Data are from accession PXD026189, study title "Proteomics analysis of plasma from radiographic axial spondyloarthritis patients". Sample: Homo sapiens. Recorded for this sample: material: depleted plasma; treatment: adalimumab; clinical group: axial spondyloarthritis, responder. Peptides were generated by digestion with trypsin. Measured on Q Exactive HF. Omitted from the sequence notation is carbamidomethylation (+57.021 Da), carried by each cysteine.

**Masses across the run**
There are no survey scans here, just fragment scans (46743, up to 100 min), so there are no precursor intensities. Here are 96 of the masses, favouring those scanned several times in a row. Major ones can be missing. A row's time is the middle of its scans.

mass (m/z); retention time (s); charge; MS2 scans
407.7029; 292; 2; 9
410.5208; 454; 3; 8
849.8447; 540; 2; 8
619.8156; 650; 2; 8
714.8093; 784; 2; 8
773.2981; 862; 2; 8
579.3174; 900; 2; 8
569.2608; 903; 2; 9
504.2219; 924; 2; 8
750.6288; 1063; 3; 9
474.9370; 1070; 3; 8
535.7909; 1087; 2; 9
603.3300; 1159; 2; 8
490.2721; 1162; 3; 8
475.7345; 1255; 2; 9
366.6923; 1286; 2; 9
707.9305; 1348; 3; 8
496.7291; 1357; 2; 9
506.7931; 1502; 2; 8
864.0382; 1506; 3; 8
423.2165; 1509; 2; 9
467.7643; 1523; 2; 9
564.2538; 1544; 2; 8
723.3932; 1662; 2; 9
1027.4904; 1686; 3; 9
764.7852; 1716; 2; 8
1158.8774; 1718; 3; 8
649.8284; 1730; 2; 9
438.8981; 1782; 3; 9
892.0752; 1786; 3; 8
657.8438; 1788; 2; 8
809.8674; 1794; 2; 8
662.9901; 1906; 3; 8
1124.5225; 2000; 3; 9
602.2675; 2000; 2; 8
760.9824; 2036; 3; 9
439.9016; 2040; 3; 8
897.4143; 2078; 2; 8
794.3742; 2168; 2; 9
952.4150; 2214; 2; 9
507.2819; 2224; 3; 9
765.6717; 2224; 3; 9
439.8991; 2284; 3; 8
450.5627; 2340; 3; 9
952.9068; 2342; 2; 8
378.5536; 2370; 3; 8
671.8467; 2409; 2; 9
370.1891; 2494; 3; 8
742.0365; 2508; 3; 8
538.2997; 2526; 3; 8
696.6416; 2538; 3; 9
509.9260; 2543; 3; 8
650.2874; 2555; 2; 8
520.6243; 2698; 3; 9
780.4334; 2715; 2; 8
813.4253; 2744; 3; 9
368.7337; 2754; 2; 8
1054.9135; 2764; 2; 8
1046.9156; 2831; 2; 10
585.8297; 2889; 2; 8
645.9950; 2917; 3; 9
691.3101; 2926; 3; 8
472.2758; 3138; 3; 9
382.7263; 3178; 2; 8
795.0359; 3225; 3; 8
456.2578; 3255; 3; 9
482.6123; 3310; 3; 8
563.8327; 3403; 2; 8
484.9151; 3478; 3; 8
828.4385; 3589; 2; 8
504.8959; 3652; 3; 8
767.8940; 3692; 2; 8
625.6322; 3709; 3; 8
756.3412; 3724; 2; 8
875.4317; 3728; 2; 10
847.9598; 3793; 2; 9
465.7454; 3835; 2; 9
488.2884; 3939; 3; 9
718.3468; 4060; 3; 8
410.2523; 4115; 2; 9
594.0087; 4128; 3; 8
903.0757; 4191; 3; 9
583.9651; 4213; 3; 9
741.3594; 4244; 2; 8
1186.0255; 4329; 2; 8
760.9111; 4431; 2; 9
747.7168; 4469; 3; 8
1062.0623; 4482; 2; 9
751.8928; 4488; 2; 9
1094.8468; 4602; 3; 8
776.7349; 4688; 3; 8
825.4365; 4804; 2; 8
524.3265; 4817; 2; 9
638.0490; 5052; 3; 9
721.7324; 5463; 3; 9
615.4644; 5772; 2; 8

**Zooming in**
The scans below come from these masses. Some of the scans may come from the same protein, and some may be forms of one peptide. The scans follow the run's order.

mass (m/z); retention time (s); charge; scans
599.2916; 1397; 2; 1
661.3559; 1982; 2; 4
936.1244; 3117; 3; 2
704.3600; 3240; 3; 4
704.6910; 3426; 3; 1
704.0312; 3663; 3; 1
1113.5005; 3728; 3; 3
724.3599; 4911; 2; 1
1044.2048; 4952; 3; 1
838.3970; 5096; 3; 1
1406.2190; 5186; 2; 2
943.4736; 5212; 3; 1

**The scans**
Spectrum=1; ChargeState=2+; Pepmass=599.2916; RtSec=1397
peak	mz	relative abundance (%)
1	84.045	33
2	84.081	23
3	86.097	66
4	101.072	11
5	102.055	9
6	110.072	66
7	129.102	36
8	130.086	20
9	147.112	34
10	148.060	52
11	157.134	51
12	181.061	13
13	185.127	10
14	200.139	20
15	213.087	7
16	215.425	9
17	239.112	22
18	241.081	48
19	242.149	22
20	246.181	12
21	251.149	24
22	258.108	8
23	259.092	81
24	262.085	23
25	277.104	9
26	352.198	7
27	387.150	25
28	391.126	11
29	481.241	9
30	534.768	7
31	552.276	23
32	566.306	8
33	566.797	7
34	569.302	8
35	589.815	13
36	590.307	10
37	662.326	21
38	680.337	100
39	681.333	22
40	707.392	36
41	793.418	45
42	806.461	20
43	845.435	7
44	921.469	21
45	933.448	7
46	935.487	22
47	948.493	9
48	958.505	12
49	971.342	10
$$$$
Best hit: LHTEAQIQEE 99%
Source protein: Alpha-2-macroglobulin (A2M, P01023)
Fragment ions: 148.060 (y1), 277.104 (y2), 251.149 (b2), 352.198 (b3), 481.241 (b4), 552.276 (b5), 680.337 (b6), 793.418 (b7), 921.469 (b8), 259.092 (y2-18), 387.150 (y3-18), 662.326 (b6-18), 239.112 (internal HT), 242.149 (internal QI), 258.108 (internal QE), 84.045 (immonium E-18), 86.097 (immonium L/I), 101.072 (immonium Q), 102.055 (immonium E), 110.072 (immonium H)

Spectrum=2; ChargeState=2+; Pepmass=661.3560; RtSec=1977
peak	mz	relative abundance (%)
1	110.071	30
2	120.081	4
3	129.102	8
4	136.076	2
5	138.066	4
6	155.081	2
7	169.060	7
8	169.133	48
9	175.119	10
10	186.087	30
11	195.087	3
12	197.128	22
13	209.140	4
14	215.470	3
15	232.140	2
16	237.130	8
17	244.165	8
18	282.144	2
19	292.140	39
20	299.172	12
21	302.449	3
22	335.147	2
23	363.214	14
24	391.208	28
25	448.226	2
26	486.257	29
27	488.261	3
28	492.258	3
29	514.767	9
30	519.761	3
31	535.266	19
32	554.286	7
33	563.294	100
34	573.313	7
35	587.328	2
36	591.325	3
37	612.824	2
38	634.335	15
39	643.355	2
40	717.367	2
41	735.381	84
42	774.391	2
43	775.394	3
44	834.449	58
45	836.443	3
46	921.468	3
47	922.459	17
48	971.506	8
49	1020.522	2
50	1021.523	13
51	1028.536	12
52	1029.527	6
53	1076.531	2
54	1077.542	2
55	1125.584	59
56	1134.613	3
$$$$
Best hit: PVPGHVTVSICR 99%
Source protein: Alpha-2-macroglobulin (A2M, P01023)
Fragment ions: 175.119 (y1), 335.147 (y2), 535.266 (y4), 634.335 (y5), 735.381 (y6), 834.449 (y7), 971.506 (y8), 486.257 (y8^2), 1028.536 (y9), 514.767 (y9^2), 1125.584 (y10), 563.294 (y10^2), 612.824 (y11^2), 197.128 (b2), 488.261 (b5), 587.328 (b6), 717.367 (y6-18), 554.286 (y10-18^2), 169.133 (a2), 155.081 (internal PG), 195.087 (internal GH), 292.140 (internal PGH), 391.208 (internal VPGH), 492.258 (internal PGHVT), 591.325 (internal PGHVTV), 110.071 (immonium H)

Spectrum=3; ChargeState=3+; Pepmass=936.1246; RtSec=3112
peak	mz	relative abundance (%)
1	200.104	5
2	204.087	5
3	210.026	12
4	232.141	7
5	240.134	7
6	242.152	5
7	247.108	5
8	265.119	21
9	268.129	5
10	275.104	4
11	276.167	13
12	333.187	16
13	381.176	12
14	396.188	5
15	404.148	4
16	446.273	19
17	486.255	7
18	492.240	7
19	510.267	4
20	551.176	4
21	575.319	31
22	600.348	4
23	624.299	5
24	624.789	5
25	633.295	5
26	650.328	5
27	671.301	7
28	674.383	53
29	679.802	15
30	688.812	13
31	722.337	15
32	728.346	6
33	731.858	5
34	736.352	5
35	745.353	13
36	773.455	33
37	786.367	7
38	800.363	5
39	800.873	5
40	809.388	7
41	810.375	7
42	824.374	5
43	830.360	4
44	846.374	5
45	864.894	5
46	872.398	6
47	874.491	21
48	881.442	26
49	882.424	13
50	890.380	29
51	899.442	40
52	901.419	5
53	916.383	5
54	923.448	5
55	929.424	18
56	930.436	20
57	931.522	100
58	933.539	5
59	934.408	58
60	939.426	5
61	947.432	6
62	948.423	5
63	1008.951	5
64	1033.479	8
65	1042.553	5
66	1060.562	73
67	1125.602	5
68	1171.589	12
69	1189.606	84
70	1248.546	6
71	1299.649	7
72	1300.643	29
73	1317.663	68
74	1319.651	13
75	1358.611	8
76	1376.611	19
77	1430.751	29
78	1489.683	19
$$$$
Best hit: EYEM(ox)KLHTEAQIQEEGTVVELTGR 99%
Source protein: Alpha-2-macroglobulin (A2M, P01023)
Fragment ions: 232.141 (y2), 333.187 (y3), 446.273 (y4), 575.319 (y5), 674.383 (y6), 773.455 (y7), 874.491 (y8), 931.522 (y9), 1060.562 (y10), 1189.606 (y11), 1317.663 (y12), 1430.751 (y13), 810.375 (b6), 947.432 (b7), 1248.546 (b10), 624.789 (b10^2), 1376.611 (b11), 688.812 (b11^2), 1489.683 (b12), 745.353 (b12^2), 809.388 (b13^2), 1042.553 (y10-18), 1171.589 (y11-18), 1299.649 (y12-18), 1300.643 (y12-17), 650.328 (y12-18^2), 275.104 (b2-18), 404.148 (b3-18), 551.176 (b4-18), 929.424 (b7-18), 1358.611 (b11-18), 679.802 (b11-18^2), 736.352 (b12-18^2), 800.873 (b13-17^2), 864.894 (b14-18^2), 1008.951 (b17-17^2), 265.119 (a2), 930.436 (parent-17^3), 200.104 (internal AQ), 242.152 (internal QI)

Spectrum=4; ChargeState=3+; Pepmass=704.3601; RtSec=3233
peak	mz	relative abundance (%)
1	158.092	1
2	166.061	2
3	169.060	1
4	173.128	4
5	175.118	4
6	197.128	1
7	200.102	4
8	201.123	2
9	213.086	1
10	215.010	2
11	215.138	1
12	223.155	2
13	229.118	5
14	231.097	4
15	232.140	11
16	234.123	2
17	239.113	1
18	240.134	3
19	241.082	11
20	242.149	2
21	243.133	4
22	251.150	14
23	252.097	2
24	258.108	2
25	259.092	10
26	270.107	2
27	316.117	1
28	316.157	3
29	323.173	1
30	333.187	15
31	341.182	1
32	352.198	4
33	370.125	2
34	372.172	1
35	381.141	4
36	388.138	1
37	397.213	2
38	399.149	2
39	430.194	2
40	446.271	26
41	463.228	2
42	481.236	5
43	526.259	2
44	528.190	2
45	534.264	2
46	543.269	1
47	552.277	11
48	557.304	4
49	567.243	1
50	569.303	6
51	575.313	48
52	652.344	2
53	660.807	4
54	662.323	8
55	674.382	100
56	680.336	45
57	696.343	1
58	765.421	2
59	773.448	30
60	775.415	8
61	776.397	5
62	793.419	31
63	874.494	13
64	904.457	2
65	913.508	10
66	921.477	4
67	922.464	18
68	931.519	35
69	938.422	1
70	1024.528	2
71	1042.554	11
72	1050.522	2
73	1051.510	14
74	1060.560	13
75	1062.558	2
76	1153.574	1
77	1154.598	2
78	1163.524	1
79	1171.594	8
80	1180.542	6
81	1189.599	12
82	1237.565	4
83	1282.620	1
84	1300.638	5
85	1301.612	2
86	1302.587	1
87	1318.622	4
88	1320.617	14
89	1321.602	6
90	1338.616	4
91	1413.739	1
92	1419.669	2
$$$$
Compared with scan 1, the neutral mass is about 913.49 Da heavier. The peaks in common include that scan's b2, b3, b4, b5, b6 and b7.
Best hit: LHTEAQIQ(deam)EEGTVVELTGR 98%
Source protein: Alpha-2-macroglobulin (A2M, P01023)
Fragment ions: 175.118 (y1), 232.140 (y2), 333.187 (y3), 446.271 (y4), 575.313 (y5), 674.382 (y6), 773.448 (y7), 874.494 (y8), 931.519 (y9), 1060.560 (y10), 1189.599 (y11), 251.150 (b2), 352.198 (b3), 481.236 (b4), 552.277 (b5), 680.336 (b6), 793.419 (b7), 397.213 (b7^2), 922.464 (b8), 1051.510 (b9), 526.259 (b9^2), 1180.542 (b10), 1237.565 (b11), 1338.616 (b12), 158.092 (y1-17), 316.157 (y3-17), 557.304 (y5-18), 913.508 (y9-18), 1042.554 (y10-18), 1171.594 (y11-18), 1300.638 (y12-18), 1301.612 (y12-17), 463.228 (b4-18), 534.264 (b5-18), 662.323 (b6-18), 775.415 (b7-18), 776.397 (b7-17), 904.457 (b8-18), 1163.524 (b10-17), 660.807 (b12-18^2), 1419.669 (b13-18), 223.155 (a2), 652.344 (a6), 765.421 (a7), 173.128 (internal TV-28), 197.128 (internal LT-18), 200.102 (internal AQ), 201.123 (internal TV), 213.086 (internal TE-18), 215.138 (internal LT), 229.118 (internal VE), 231.097 (internal TE), 239.113 (internal HT), 241.082 (internal Q(deam)E-18), 242.149 (internal QI), 243.133 (internal IQ(deam)), 259.092 (internal Q(deam)E), 430.194 (internal TEAQ)

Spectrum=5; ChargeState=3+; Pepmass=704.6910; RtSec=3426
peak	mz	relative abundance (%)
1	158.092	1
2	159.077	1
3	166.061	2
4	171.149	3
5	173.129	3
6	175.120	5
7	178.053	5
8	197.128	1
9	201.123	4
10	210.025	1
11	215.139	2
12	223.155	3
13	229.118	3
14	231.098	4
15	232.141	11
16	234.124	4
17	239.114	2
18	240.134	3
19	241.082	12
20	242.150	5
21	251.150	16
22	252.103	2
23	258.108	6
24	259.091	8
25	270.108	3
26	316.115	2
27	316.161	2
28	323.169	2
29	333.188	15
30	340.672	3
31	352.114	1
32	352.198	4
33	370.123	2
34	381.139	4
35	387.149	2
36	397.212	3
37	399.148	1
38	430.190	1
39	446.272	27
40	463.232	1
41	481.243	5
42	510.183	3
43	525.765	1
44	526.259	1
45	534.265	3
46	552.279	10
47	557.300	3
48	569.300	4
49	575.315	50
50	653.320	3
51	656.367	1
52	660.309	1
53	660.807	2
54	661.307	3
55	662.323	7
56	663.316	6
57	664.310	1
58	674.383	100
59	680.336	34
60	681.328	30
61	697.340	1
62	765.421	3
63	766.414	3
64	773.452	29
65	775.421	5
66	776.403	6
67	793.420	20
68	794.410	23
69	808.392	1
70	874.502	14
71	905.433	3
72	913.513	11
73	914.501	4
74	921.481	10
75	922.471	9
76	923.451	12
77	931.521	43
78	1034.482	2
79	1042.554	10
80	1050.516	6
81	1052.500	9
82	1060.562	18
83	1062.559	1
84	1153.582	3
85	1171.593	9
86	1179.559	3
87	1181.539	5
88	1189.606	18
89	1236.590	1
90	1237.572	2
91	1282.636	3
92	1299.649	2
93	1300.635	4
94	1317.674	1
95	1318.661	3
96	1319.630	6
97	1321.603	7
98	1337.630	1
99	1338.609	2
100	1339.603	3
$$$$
Best hit: LHTEAQIQ(deam)EEGTVVELTGR picked at isotope +1 90%
Source protein: Alpha-2-macroglobulin (A2M, P01023)
Fragment ions: 175.120 (y1), 232.141 (y2), 333.188 (y3), 446.272 (y4), 575.315 (y5), 674.383 (y6), 773.452 (y7), 874.502 (y8), 931.521 (y9), 1060.562 (y10), 1189.606 (y11), 251.150 (b2), 352.198 (b3), 481.243 (b4), 552.279 (b5), 680.336 (b6), 340.672 (b6^2), 793.420 (b7), 397.212 (b7^2), 922.471 (b8), 526.259 (b9^2), 1237.572 (b11), 1338.609 (b12), 158.092 (y1-17), 316.161 (y3-17), 557.300 (y5-18), 656.367 (y6-18), 913.513 (y9-18), 914.501 (y9-17), 1042.554 (y10-18), 1171.593 (y11-18), 1300.635 (y12-18), 463.232 (b4-18), 534.265 (b5-18), 662.323 (b6-18), 663.316 (b6-17), 905.433 (b8-17), 1034.482 (b9-17), 660.807 (b12-18^2), 223.155 (a2), 765.421 (a7), 159.077 (internal GT), 173.129 (internal TV-28), 197.128 (internal LT-18), 201.123 (internal TV), 215.139 (internal LT), 229.118 (internal VE), 231.098 (internal TE), 239.114 (internal HT), 241.082 (internal Q(deam)E-18), 242.150 (internal QI), 259.091 (internal Q(deam)E), 316.115 (internal EEG), 430.190 (internal TEAQ), 661.307 (b12-18^2+i), 1339.603 (b12+i)

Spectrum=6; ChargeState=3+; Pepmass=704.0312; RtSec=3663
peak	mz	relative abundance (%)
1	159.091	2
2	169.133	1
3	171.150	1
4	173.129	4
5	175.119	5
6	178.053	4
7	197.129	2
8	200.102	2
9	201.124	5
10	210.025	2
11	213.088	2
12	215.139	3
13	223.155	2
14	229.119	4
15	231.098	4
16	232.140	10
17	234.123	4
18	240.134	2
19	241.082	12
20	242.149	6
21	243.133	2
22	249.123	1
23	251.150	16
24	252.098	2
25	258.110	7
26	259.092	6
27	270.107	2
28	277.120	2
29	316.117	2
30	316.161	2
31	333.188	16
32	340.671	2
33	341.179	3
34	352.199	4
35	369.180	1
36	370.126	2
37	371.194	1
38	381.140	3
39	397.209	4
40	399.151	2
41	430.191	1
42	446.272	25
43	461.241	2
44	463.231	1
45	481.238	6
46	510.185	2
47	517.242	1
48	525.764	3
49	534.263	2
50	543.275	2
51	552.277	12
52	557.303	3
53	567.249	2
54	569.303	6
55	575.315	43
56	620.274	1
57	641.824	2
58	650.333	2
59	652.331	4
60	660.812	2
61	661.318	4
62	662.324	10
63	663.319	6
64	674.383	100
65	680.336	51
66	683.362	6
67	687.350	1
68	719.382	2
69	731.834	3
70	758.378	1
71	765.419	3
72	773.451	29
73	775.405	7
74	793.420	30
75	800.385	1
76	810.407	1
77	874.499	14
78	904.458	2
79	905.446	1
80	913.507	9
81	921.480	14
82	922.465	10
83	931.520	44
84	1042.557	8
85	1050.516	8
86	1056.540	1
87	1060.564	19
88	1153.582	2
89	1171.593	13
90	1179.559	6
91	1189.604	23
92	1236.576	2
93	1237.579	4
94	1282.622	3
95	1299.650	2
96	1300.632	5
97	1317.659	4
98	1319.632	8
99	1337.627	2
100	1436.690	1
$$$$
Against scan 4, the neutral mass is about 0.99 Da lighter. Shared peaks include scan 4's y4, y5, y6, y7, y8, y9, y10 and y11. Shifted by that mass, divided by the ion's charge: scan 4's b8 to 921.480, b9 to 1050.516, b9^2 to 525.764, b10 to 1179.559, b11 to 1236.576.
Best hit: LHTEAQIQEEGTVVELTGR 99%
Source protein: Alpha-2-macroglobulin (A2M, P01023)
Fragment ions: 175.119 (y1), 232.140 (y2), 333.188 (y3), 446.272 (y4), 575.315 (y5), 674.383 (y6), 773.451 (y7), 874.499 (y8), 931.520 (y9), 1060.564 (y10), 1189.604 (y11), 1317.659 (y12), 251.150 (b2), 352.199 (b3), 481.238 (b4), 552.277 (b5), 680.336 (b6), 340.671 (b6^2), 793.420 (b7), 397.209 (b7^2), 921.480 (b8), 461.241 (b8^2), 1050.516 (b9), 525.764 (b9^2), 1179.559 (b10), 1236.576 (b11), 1337.627 (b12), 1436.690 (b13), 316.161 (y3-17), 557.303 (y5-18), 913.507 (y9-18), 1042.557 (y10-18), 1171.593 (y11-18), 1299.650 (y12-18), 1300.632 (y12-17), 650.333 (y12-18^2), 463.231 (b4-18), 534.263 (b5-18), 662.324 (b6-18), 775.405 (b7-18), 904.458 (b8-17), 1319.632 (b12-18), 660.812 (b12-17^2), 223.155 (a2), 765.419 (a7), 173.129 (internal TV-28), 197.129 (internal LT-18), 200.102 (internal AQ), 201.124 (internal TV), 213.088 (internal TE-18), 215.139 (internal LT), 229.119 (internal VE), 231.098 (internal TE), 241.082 (internal EE-18), 242.149 (internal QI), 243.133 (internal EL), 258.110 (internal QE), 259.092 (internal EE), 371.194 (internal IQE), 430.191 (internal TEAQ)

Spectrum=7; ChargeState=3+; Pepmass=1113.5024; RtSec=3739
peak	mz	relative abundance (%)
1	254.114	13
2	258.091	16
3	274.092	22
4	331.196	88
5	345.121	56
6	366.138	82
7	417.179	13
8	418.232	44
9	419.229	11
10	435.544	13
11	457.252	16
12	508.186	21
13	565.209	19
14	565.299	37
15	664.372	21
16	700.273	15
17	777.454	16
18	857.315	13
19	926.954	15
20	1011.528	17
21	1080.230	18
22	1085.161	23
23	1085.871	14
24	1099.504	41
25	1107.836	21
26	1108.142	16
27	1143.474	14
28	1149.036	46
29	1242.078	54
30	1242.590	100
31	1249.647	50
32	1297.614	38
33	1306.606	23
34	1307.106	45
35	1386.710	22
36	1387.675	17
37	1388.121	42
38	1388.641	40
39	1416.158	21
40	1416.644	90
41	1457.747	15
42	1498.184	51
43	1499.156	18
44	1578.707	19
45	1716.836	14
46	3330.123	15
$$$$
Best hit: SPCYGYQWVSEEHEEAHHTAYLVFSPSK 99%
Source protein: Alpha-2-macroglobulin (A2M, P01023)
Fragment ions: 331.196 (y3), 418.232 (y4), 565.299 (y5), 664.372 (y6), 777.454 (y7), 1249.647 (y11), 1386.710 (y12), 1457.747 (y13), 926.954 (y16^2), 1099.504 (y19^2), 1149.036 (y20^2), 1242.078 (y21^2), 1416.158 (y24^2), 345.121 (b3), 508.186 (b4), 565.209 (b5), 1297.614 (y22-17^2), 1107.836 (parent-17^3), 258.091 (internal PC), 1242.590 (y21^2+i)

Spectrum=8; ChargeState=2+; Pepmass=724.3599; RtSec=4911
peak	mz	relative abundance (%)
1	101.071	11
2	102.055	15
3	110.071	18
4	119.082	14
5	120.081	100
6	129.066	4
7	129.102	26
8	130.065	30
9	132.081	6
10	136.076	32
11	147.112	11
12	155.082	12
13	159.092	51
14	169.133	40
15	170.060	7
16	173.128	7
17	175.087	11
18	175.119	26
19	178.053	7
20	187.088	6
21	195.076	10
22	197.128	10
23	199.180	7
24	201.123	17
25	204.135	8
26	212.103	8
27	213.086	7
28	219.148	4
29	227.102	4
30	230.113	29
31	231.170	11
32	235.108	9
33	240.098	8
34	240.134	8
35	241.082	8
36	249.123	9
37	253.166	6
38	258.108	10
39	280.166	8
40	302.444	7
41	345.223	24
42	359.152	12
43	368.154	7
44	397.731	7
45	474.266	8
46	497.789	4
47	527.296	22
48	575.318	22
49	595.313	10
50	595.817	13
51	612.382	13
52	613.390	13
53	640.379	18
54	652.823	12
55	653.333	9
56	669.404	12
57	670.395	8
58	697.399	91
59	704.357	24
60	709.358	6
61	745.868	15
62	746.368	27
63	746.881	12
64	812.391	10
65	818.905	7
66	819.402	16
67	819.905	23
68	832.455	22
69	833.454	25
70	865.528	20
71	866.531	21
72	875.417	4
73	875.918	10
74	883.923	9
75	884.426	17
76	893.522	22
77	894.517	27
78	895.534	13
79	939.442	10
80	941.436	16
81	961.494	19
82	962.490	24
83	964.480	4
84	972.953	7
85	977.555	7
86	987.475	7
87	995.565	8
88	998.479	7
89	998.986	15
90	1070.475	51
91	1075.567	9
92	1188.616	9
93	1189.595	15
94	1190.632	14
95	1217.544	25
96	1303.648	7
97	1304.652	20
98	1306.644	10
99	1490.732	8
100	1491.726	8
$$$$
Best hit: TEHPFTVEEFVL 60%
Source protein: Alpha-2-macroglobulin (A2M, P01023), if the peptide is right
Fragment ions: 231.170 (y2), 368.154 (b3), 812.391 (b7), 941.436 (b8), 1070.475 (b9), 1217.544 (b10), 213.086 (b2-18), 102.055 (immonium E), 110.071 (immonium H), 120.081 (immonium F)

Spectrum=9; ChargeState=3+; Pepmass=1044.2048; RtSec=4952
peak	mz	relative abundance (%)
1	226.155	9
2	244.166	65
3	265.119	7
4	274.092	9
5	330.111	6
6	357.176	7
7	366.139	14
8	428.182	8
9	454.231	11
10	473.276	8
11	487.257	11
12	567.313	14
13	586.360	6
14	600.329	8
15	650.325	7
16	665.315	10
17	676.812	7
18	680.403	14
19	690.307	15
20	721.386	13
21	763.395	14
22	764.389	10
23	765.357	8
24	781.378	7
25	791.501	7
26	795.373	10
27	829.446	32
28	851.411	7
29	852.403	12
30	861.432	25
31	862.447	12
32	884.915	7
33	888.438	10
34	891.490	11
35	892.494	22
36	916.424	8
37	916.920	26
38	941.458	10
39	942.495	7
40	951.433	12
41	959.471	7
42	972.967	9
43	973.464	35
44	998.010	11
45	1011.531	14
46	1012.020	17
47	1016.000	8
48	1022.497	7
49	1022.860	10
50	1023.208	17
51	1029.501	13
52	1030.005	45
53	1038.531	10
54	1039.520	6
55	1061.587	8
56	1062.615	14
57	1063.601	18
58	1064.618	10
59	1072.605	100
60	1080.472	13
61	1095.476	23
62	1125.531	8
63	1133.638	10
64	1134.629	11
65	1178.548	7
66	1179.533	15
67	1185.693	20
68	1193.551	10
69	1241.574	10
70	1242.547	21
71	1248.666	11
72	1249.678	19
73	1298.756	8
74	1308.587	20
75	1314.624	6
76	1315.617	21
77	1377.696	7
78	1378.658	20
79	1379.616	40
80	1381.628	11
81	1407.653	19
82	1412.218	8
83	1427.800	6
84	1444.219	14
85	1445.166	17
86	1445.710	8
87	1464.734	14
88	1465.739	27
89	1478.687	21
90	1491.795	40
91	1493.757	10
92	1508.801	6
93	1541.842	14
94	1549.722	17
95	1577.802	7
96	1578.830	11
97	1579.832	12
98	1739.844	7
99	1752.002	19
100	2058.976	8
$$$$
Best hit: FRVVSM(ox)DEN(deam)FHPLNELIPLVYIQDPK 98%
Source protein: Alpha-2-macroglobulin (A2M, P01023)
Fragment ions: 244.166 (y2), 487.257 (y4), 600.329 (y5), 763.395 (y6), 1072.605 (y9), 1185.693 (y10), 1298.756 (y11), 1427.800 (y12), 1541.842 (y13), 1752.002 (y15), 851.411 (b7), 1095.476 (b9), 1242.547 (b10), 1379.616 (b11), 690.307 (b11^2), 795.373 (b13^2), 852.403 (b14^2), 916.920 (b15^2), 973.464 (b16^2), 2058.976 (b17), 1030.005 (b17^2), 1444.219 (b24^2), 226.155 (y2-18), 1178.548 (b10-64), 1377.696 (b23-18^2), 1038.531 (parent-17^3), 357.176 (internal LNE), 454.231 (internal PLNE), 473.276 (internal PLVY), 567.313 (internal PLNEL), 586.360 (internal PLVYI), 680.403 (internal PLNELI)

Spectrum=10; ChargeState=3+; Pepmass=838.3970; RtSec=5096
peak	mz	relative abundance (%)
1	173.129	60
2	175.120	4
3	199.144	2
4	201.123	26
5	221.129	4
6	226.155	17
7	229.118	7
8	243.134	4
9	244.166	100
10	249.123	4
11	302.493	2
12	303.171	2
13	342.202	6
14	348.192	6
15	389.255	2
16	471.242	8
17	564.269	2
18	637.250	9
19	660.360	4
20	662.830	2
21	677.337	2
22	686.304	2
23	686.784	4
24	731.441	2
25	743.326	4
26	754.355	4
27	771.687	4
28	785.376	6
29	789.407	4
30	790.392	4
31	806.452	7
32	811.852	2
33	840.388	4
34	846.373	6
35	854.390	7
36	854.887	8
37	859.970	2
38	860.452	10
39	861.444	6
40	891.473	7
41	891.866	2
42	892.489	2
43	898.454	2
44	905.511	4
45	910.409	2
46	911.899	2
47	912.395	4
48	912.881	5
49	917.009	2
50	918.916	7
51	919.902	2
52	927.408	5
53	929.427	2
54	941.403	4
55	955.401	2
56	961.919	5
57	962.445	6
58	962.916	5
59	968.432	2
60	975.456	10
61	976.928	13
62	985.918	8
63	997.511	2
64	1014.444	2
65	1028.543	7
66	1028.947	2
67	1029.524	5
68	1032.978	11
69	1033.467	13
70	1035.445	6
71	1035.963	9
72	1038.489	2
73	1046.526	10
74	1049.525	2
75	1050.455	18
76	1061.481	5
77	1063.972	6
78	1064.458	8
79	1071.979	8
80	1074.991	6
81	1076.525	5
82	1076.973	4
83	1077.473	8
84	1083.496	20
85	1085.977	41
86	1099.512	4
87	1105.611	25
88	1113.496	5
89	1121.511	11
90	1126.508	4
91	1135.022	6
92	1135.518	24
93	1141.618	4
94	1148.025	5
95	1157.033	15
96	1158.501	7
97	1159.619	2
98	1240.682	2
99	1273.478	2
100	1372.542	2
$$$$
Best hit: SLFTDLEAENDVLHCVAFAVPK with a potassium ion in place of a proton (+37.956 Da) (unlocalised) 90%
Source protein: Alpha-2-macroglobulin (A2M, P01023)
Fragment ions: 244.166 (y2), 731.441 (y7), 891.473 (y8), 1028.543 (y9), 1141.618 (y10), 1240.682 (y11), 754.355 (y13^2), 854.390 (y15^2), 918.916 (y16^2), 975.456 (y17^2), 1032.978 (y18^2), 1083.496 (y19^2), 1157.033 (y20^2), 771.687 (y20^3), 201.123 (b2), 348.192 (b3), 564.269 (b5), 677.337 (b6), 1273.478 (b11), 1372.542 (b12), 811.852 (b14^2), 891.866 (b15^2), 941.403 (b16^2), 976.928 (b17^2), 1050.455 (b18^2), 1085.977 (b19^2), 1135.518 (b20^2), 226.155 (y2-18), 910.409 (y16-17^2), 1074.991 (y19-17^2), 1148.025 (y20-18^2), 968.432 (b17-17^2), 1076.973 (b19-18^2), 1077.473 (b19-17^2), 1126.508 (b20-18^2), 173.129 (a2), 221.129 (internal FT-28), 229.118 (internal DL), 243.134 (internal LE), 249.123 (internal FT), 854.887 (y15^2+i)

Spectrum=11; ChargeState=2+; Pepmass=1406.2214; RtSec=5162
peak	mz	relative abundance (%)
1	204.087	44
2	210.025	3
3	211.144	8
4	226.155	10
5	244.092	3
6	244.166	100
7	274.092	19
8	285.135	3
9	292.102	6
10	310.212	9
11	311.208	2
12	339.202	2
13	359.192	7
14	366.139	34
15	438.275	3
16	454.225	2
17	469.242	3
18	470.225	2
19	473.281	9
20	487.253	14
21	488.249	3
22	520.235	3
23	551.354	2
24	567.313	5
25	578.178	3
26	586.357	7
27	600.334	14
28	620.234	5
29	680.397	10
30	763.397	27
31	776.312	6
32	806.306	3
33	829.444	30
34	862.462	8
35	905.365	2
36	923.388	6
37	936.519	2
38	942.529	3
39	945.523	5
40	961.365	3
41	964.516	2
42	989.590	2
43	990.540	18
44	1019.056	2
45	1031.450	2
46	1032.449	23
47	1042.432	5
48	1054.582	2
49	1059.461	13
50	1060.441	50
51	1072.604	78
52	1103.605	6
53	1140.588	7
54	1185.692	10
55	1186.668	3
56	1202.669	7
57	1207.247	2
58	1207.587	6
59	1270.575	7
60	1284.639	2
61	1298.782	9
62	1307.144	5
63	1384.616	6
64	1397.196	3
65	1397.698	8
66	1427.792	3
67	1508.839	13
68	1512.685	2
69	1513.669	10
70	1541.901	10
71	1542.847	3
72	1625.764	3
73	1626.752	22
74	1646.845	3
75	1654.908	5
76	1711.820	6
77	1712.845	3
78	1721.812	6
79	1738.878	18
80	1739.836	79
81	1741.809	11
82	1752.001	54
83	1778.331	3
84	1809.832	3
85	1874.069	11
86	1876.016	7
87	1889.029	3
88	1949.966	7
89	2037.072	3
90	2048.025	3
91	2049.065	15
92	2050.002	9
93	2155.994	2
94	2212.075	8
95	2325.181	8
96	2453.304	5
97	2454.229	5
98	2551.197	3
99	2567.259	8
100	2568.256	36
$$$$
Relative to scan 9, the neutral mass is about 319.16 Da lighter. The peaks in common include scan 9's y4, y5, y6, y9, y10, y11, y12 and y15. Shifted by that mass, divided by the ion's charge: scan 9's b9 to 776.312 (b7 here), b10 to 923.388 (b8 here), b11 to 1060.441 (b9 here), b17 to 1739.836 (b15 here), b24^2 to 1284.639 (b22^2 here).
Best hit: VVSMDEN(deam)FHPLNELIPLVYIQDPK 95%
Source protein: Alpha-2-macroglobulin (A2M, P01023)
Fragment ions: 244.166 (y2), 359.192 (y3), 487.253 (y4), 600.334 (y5), 763.397 (y6), 862.462 (y7), 1072.604 (y9), 1185.692 (y10), 1298.782 (y11), 1427.792 (y12), 1752.001 (y15), 1889.029 (y16), 1140.588 (y19^2), 1307.144 (y22^2), 776.312 (b7), 923.388 (b8), 1060.441 (b9), 1270.575 (b11), 1384.616 (b12), 1513.669 (b13), 1626.752 (b14), 1739.836 (b15), 1949.966 (b17), 2049.065 (b18), 2212.075 (b19), 2325.181 (b20), 2568.256 (b22), 1284.639 (b22^2), 226.155 (y2-18), 469.242 (y4-18), 470.225 (y4-17), 1054.582 (y9-18), 936.519 (y16-17^2), 905.365 (b8-18), 1042.432 (b9-18), 1721.812 (b15-18), 2551.197 (b22-17), 1032.449 (a9), 1397.196 (parent-18^2), 1397.698 (parent-17^2), 211.144 (internal PL), 244.092 (internal NE), 285.135 (internal FH), 310.212 (internal PLV), 567.313 (internal PLNEL), 586.357 (internal PLVYI), 680.397 (internal PLNELI)

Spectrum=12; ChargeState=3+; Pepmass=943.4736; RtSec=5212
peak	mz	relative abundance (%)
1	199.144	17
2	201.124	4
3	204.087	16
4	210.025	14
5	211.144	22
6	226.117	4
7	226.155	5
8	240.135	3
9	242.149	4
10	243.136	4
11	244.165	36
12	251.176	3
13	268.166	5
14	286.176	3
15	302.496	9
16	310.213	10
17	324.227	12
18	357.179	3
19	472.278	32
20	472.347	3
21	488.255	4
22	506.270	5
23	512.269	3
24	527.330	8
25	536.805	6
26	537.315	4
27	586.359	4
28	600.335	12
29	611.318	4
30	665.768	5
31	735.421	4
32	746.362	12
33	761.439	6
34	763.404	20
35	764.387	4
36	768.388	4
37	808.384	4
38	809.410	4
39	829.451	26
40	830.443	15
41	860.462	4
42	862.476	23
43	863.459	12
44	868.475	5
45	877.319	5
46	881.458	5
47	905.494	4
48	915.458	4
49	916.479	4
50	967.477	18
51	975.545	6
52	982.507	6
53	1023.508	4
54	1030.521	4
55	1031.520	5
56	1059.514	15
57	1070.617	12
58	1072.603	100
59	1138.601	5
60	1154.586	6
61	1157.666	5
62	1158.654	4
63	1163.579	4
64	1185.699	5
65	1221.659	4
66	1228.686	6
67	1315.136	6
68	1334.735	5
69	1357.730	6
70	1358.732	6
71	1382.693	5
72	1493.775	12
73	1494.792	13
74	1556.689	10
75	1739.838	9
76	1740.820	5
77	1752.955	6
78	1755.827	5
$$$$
Best hit: VVSM(ox)DENFHPLN(deam)ELIPLVYIQDPK picked at isotope +1 55% or VVSM(ox)DEN(deam)FHPLN(deam)ELIPLVYIQDPK 15% or VVSM(ox)DEN(deam)FHPLNELIPLVYIQDPK picked at isotope +1 15%
The 1 Da shift has two readings: isotope or deamidation.
Source protein: Alpha-2-macroglobulin (A2M, P01023)
Fragment ions for the first candidate: 244.165 (y2), 600.335 (y5), 763.404 (y6), 975.545 (y8), 1072.603 (y9), 536.805 (y9^2), 1315.136 (y22^2), 199.144 (b2), 286.176 (b3), 1755.827 (b15), 226.155 (y2-18), 868.475 (y15-17^2), 268.166 (b3-18), 310.213 (internal PLV), 324.227 (internal LIP), 357.179 (internal IQD), 586.359 (internal PLVYI)

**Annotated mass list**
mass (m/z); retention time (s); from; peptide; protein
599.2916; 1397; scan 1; LHTEAQIQEE; A2M
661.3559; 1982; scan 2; PVPGHVTVSICR; A2M
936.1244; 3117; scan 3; EYEM(ox)KLHTEAQIQEEGTVVELTGR; A2M
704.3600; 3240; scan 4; LHTEAQIQ(deam)EEGTVVELTGR; A2M
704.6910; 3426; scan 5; LHTEAQIQ(deam)EEGTVVELTGR picked at isotope +1; A2M
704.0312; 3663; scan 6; LHTEAQIQEEGTVVELTGR; A2M
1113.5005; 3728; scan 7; SPCYGYQWVSEEHEEAHHTAYLVFSPSK; A2M
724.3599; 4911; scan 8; TEHPFTVEEFVL (uncertain); A2M, if the peptide is right
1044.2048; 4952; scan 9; FRVVSM(ox)DEN(deam)FHPLNELIPLVYIQDPK; A2M
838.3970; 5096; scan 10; SLFTDLEAENDVLHCVAFAVPK, carrying a potassium ion in place of a proton (+37.956 Da) at an undetermined site; A2M
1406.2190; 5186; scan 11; VVSMDEN(deam)FHPLNELIPLVYIQDPK; A2M
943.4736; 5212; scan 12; VVSM(ox)DENFHPLN(deam)ELIPLVYIQDPK picked at isotope +1 (uncertain); A2M

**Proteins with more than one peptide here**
- Scans 1, 2, 3, 4, 5, 6, 7, 9, 10, 11 and 12: 8 peptides of Alpha-2-macroglobulin (A2M, P01023). These scans cover residues 72-93, 146-171, 259-270, 315-338 and 429-456 of its 1474 residues. Scan 8 may belong here too.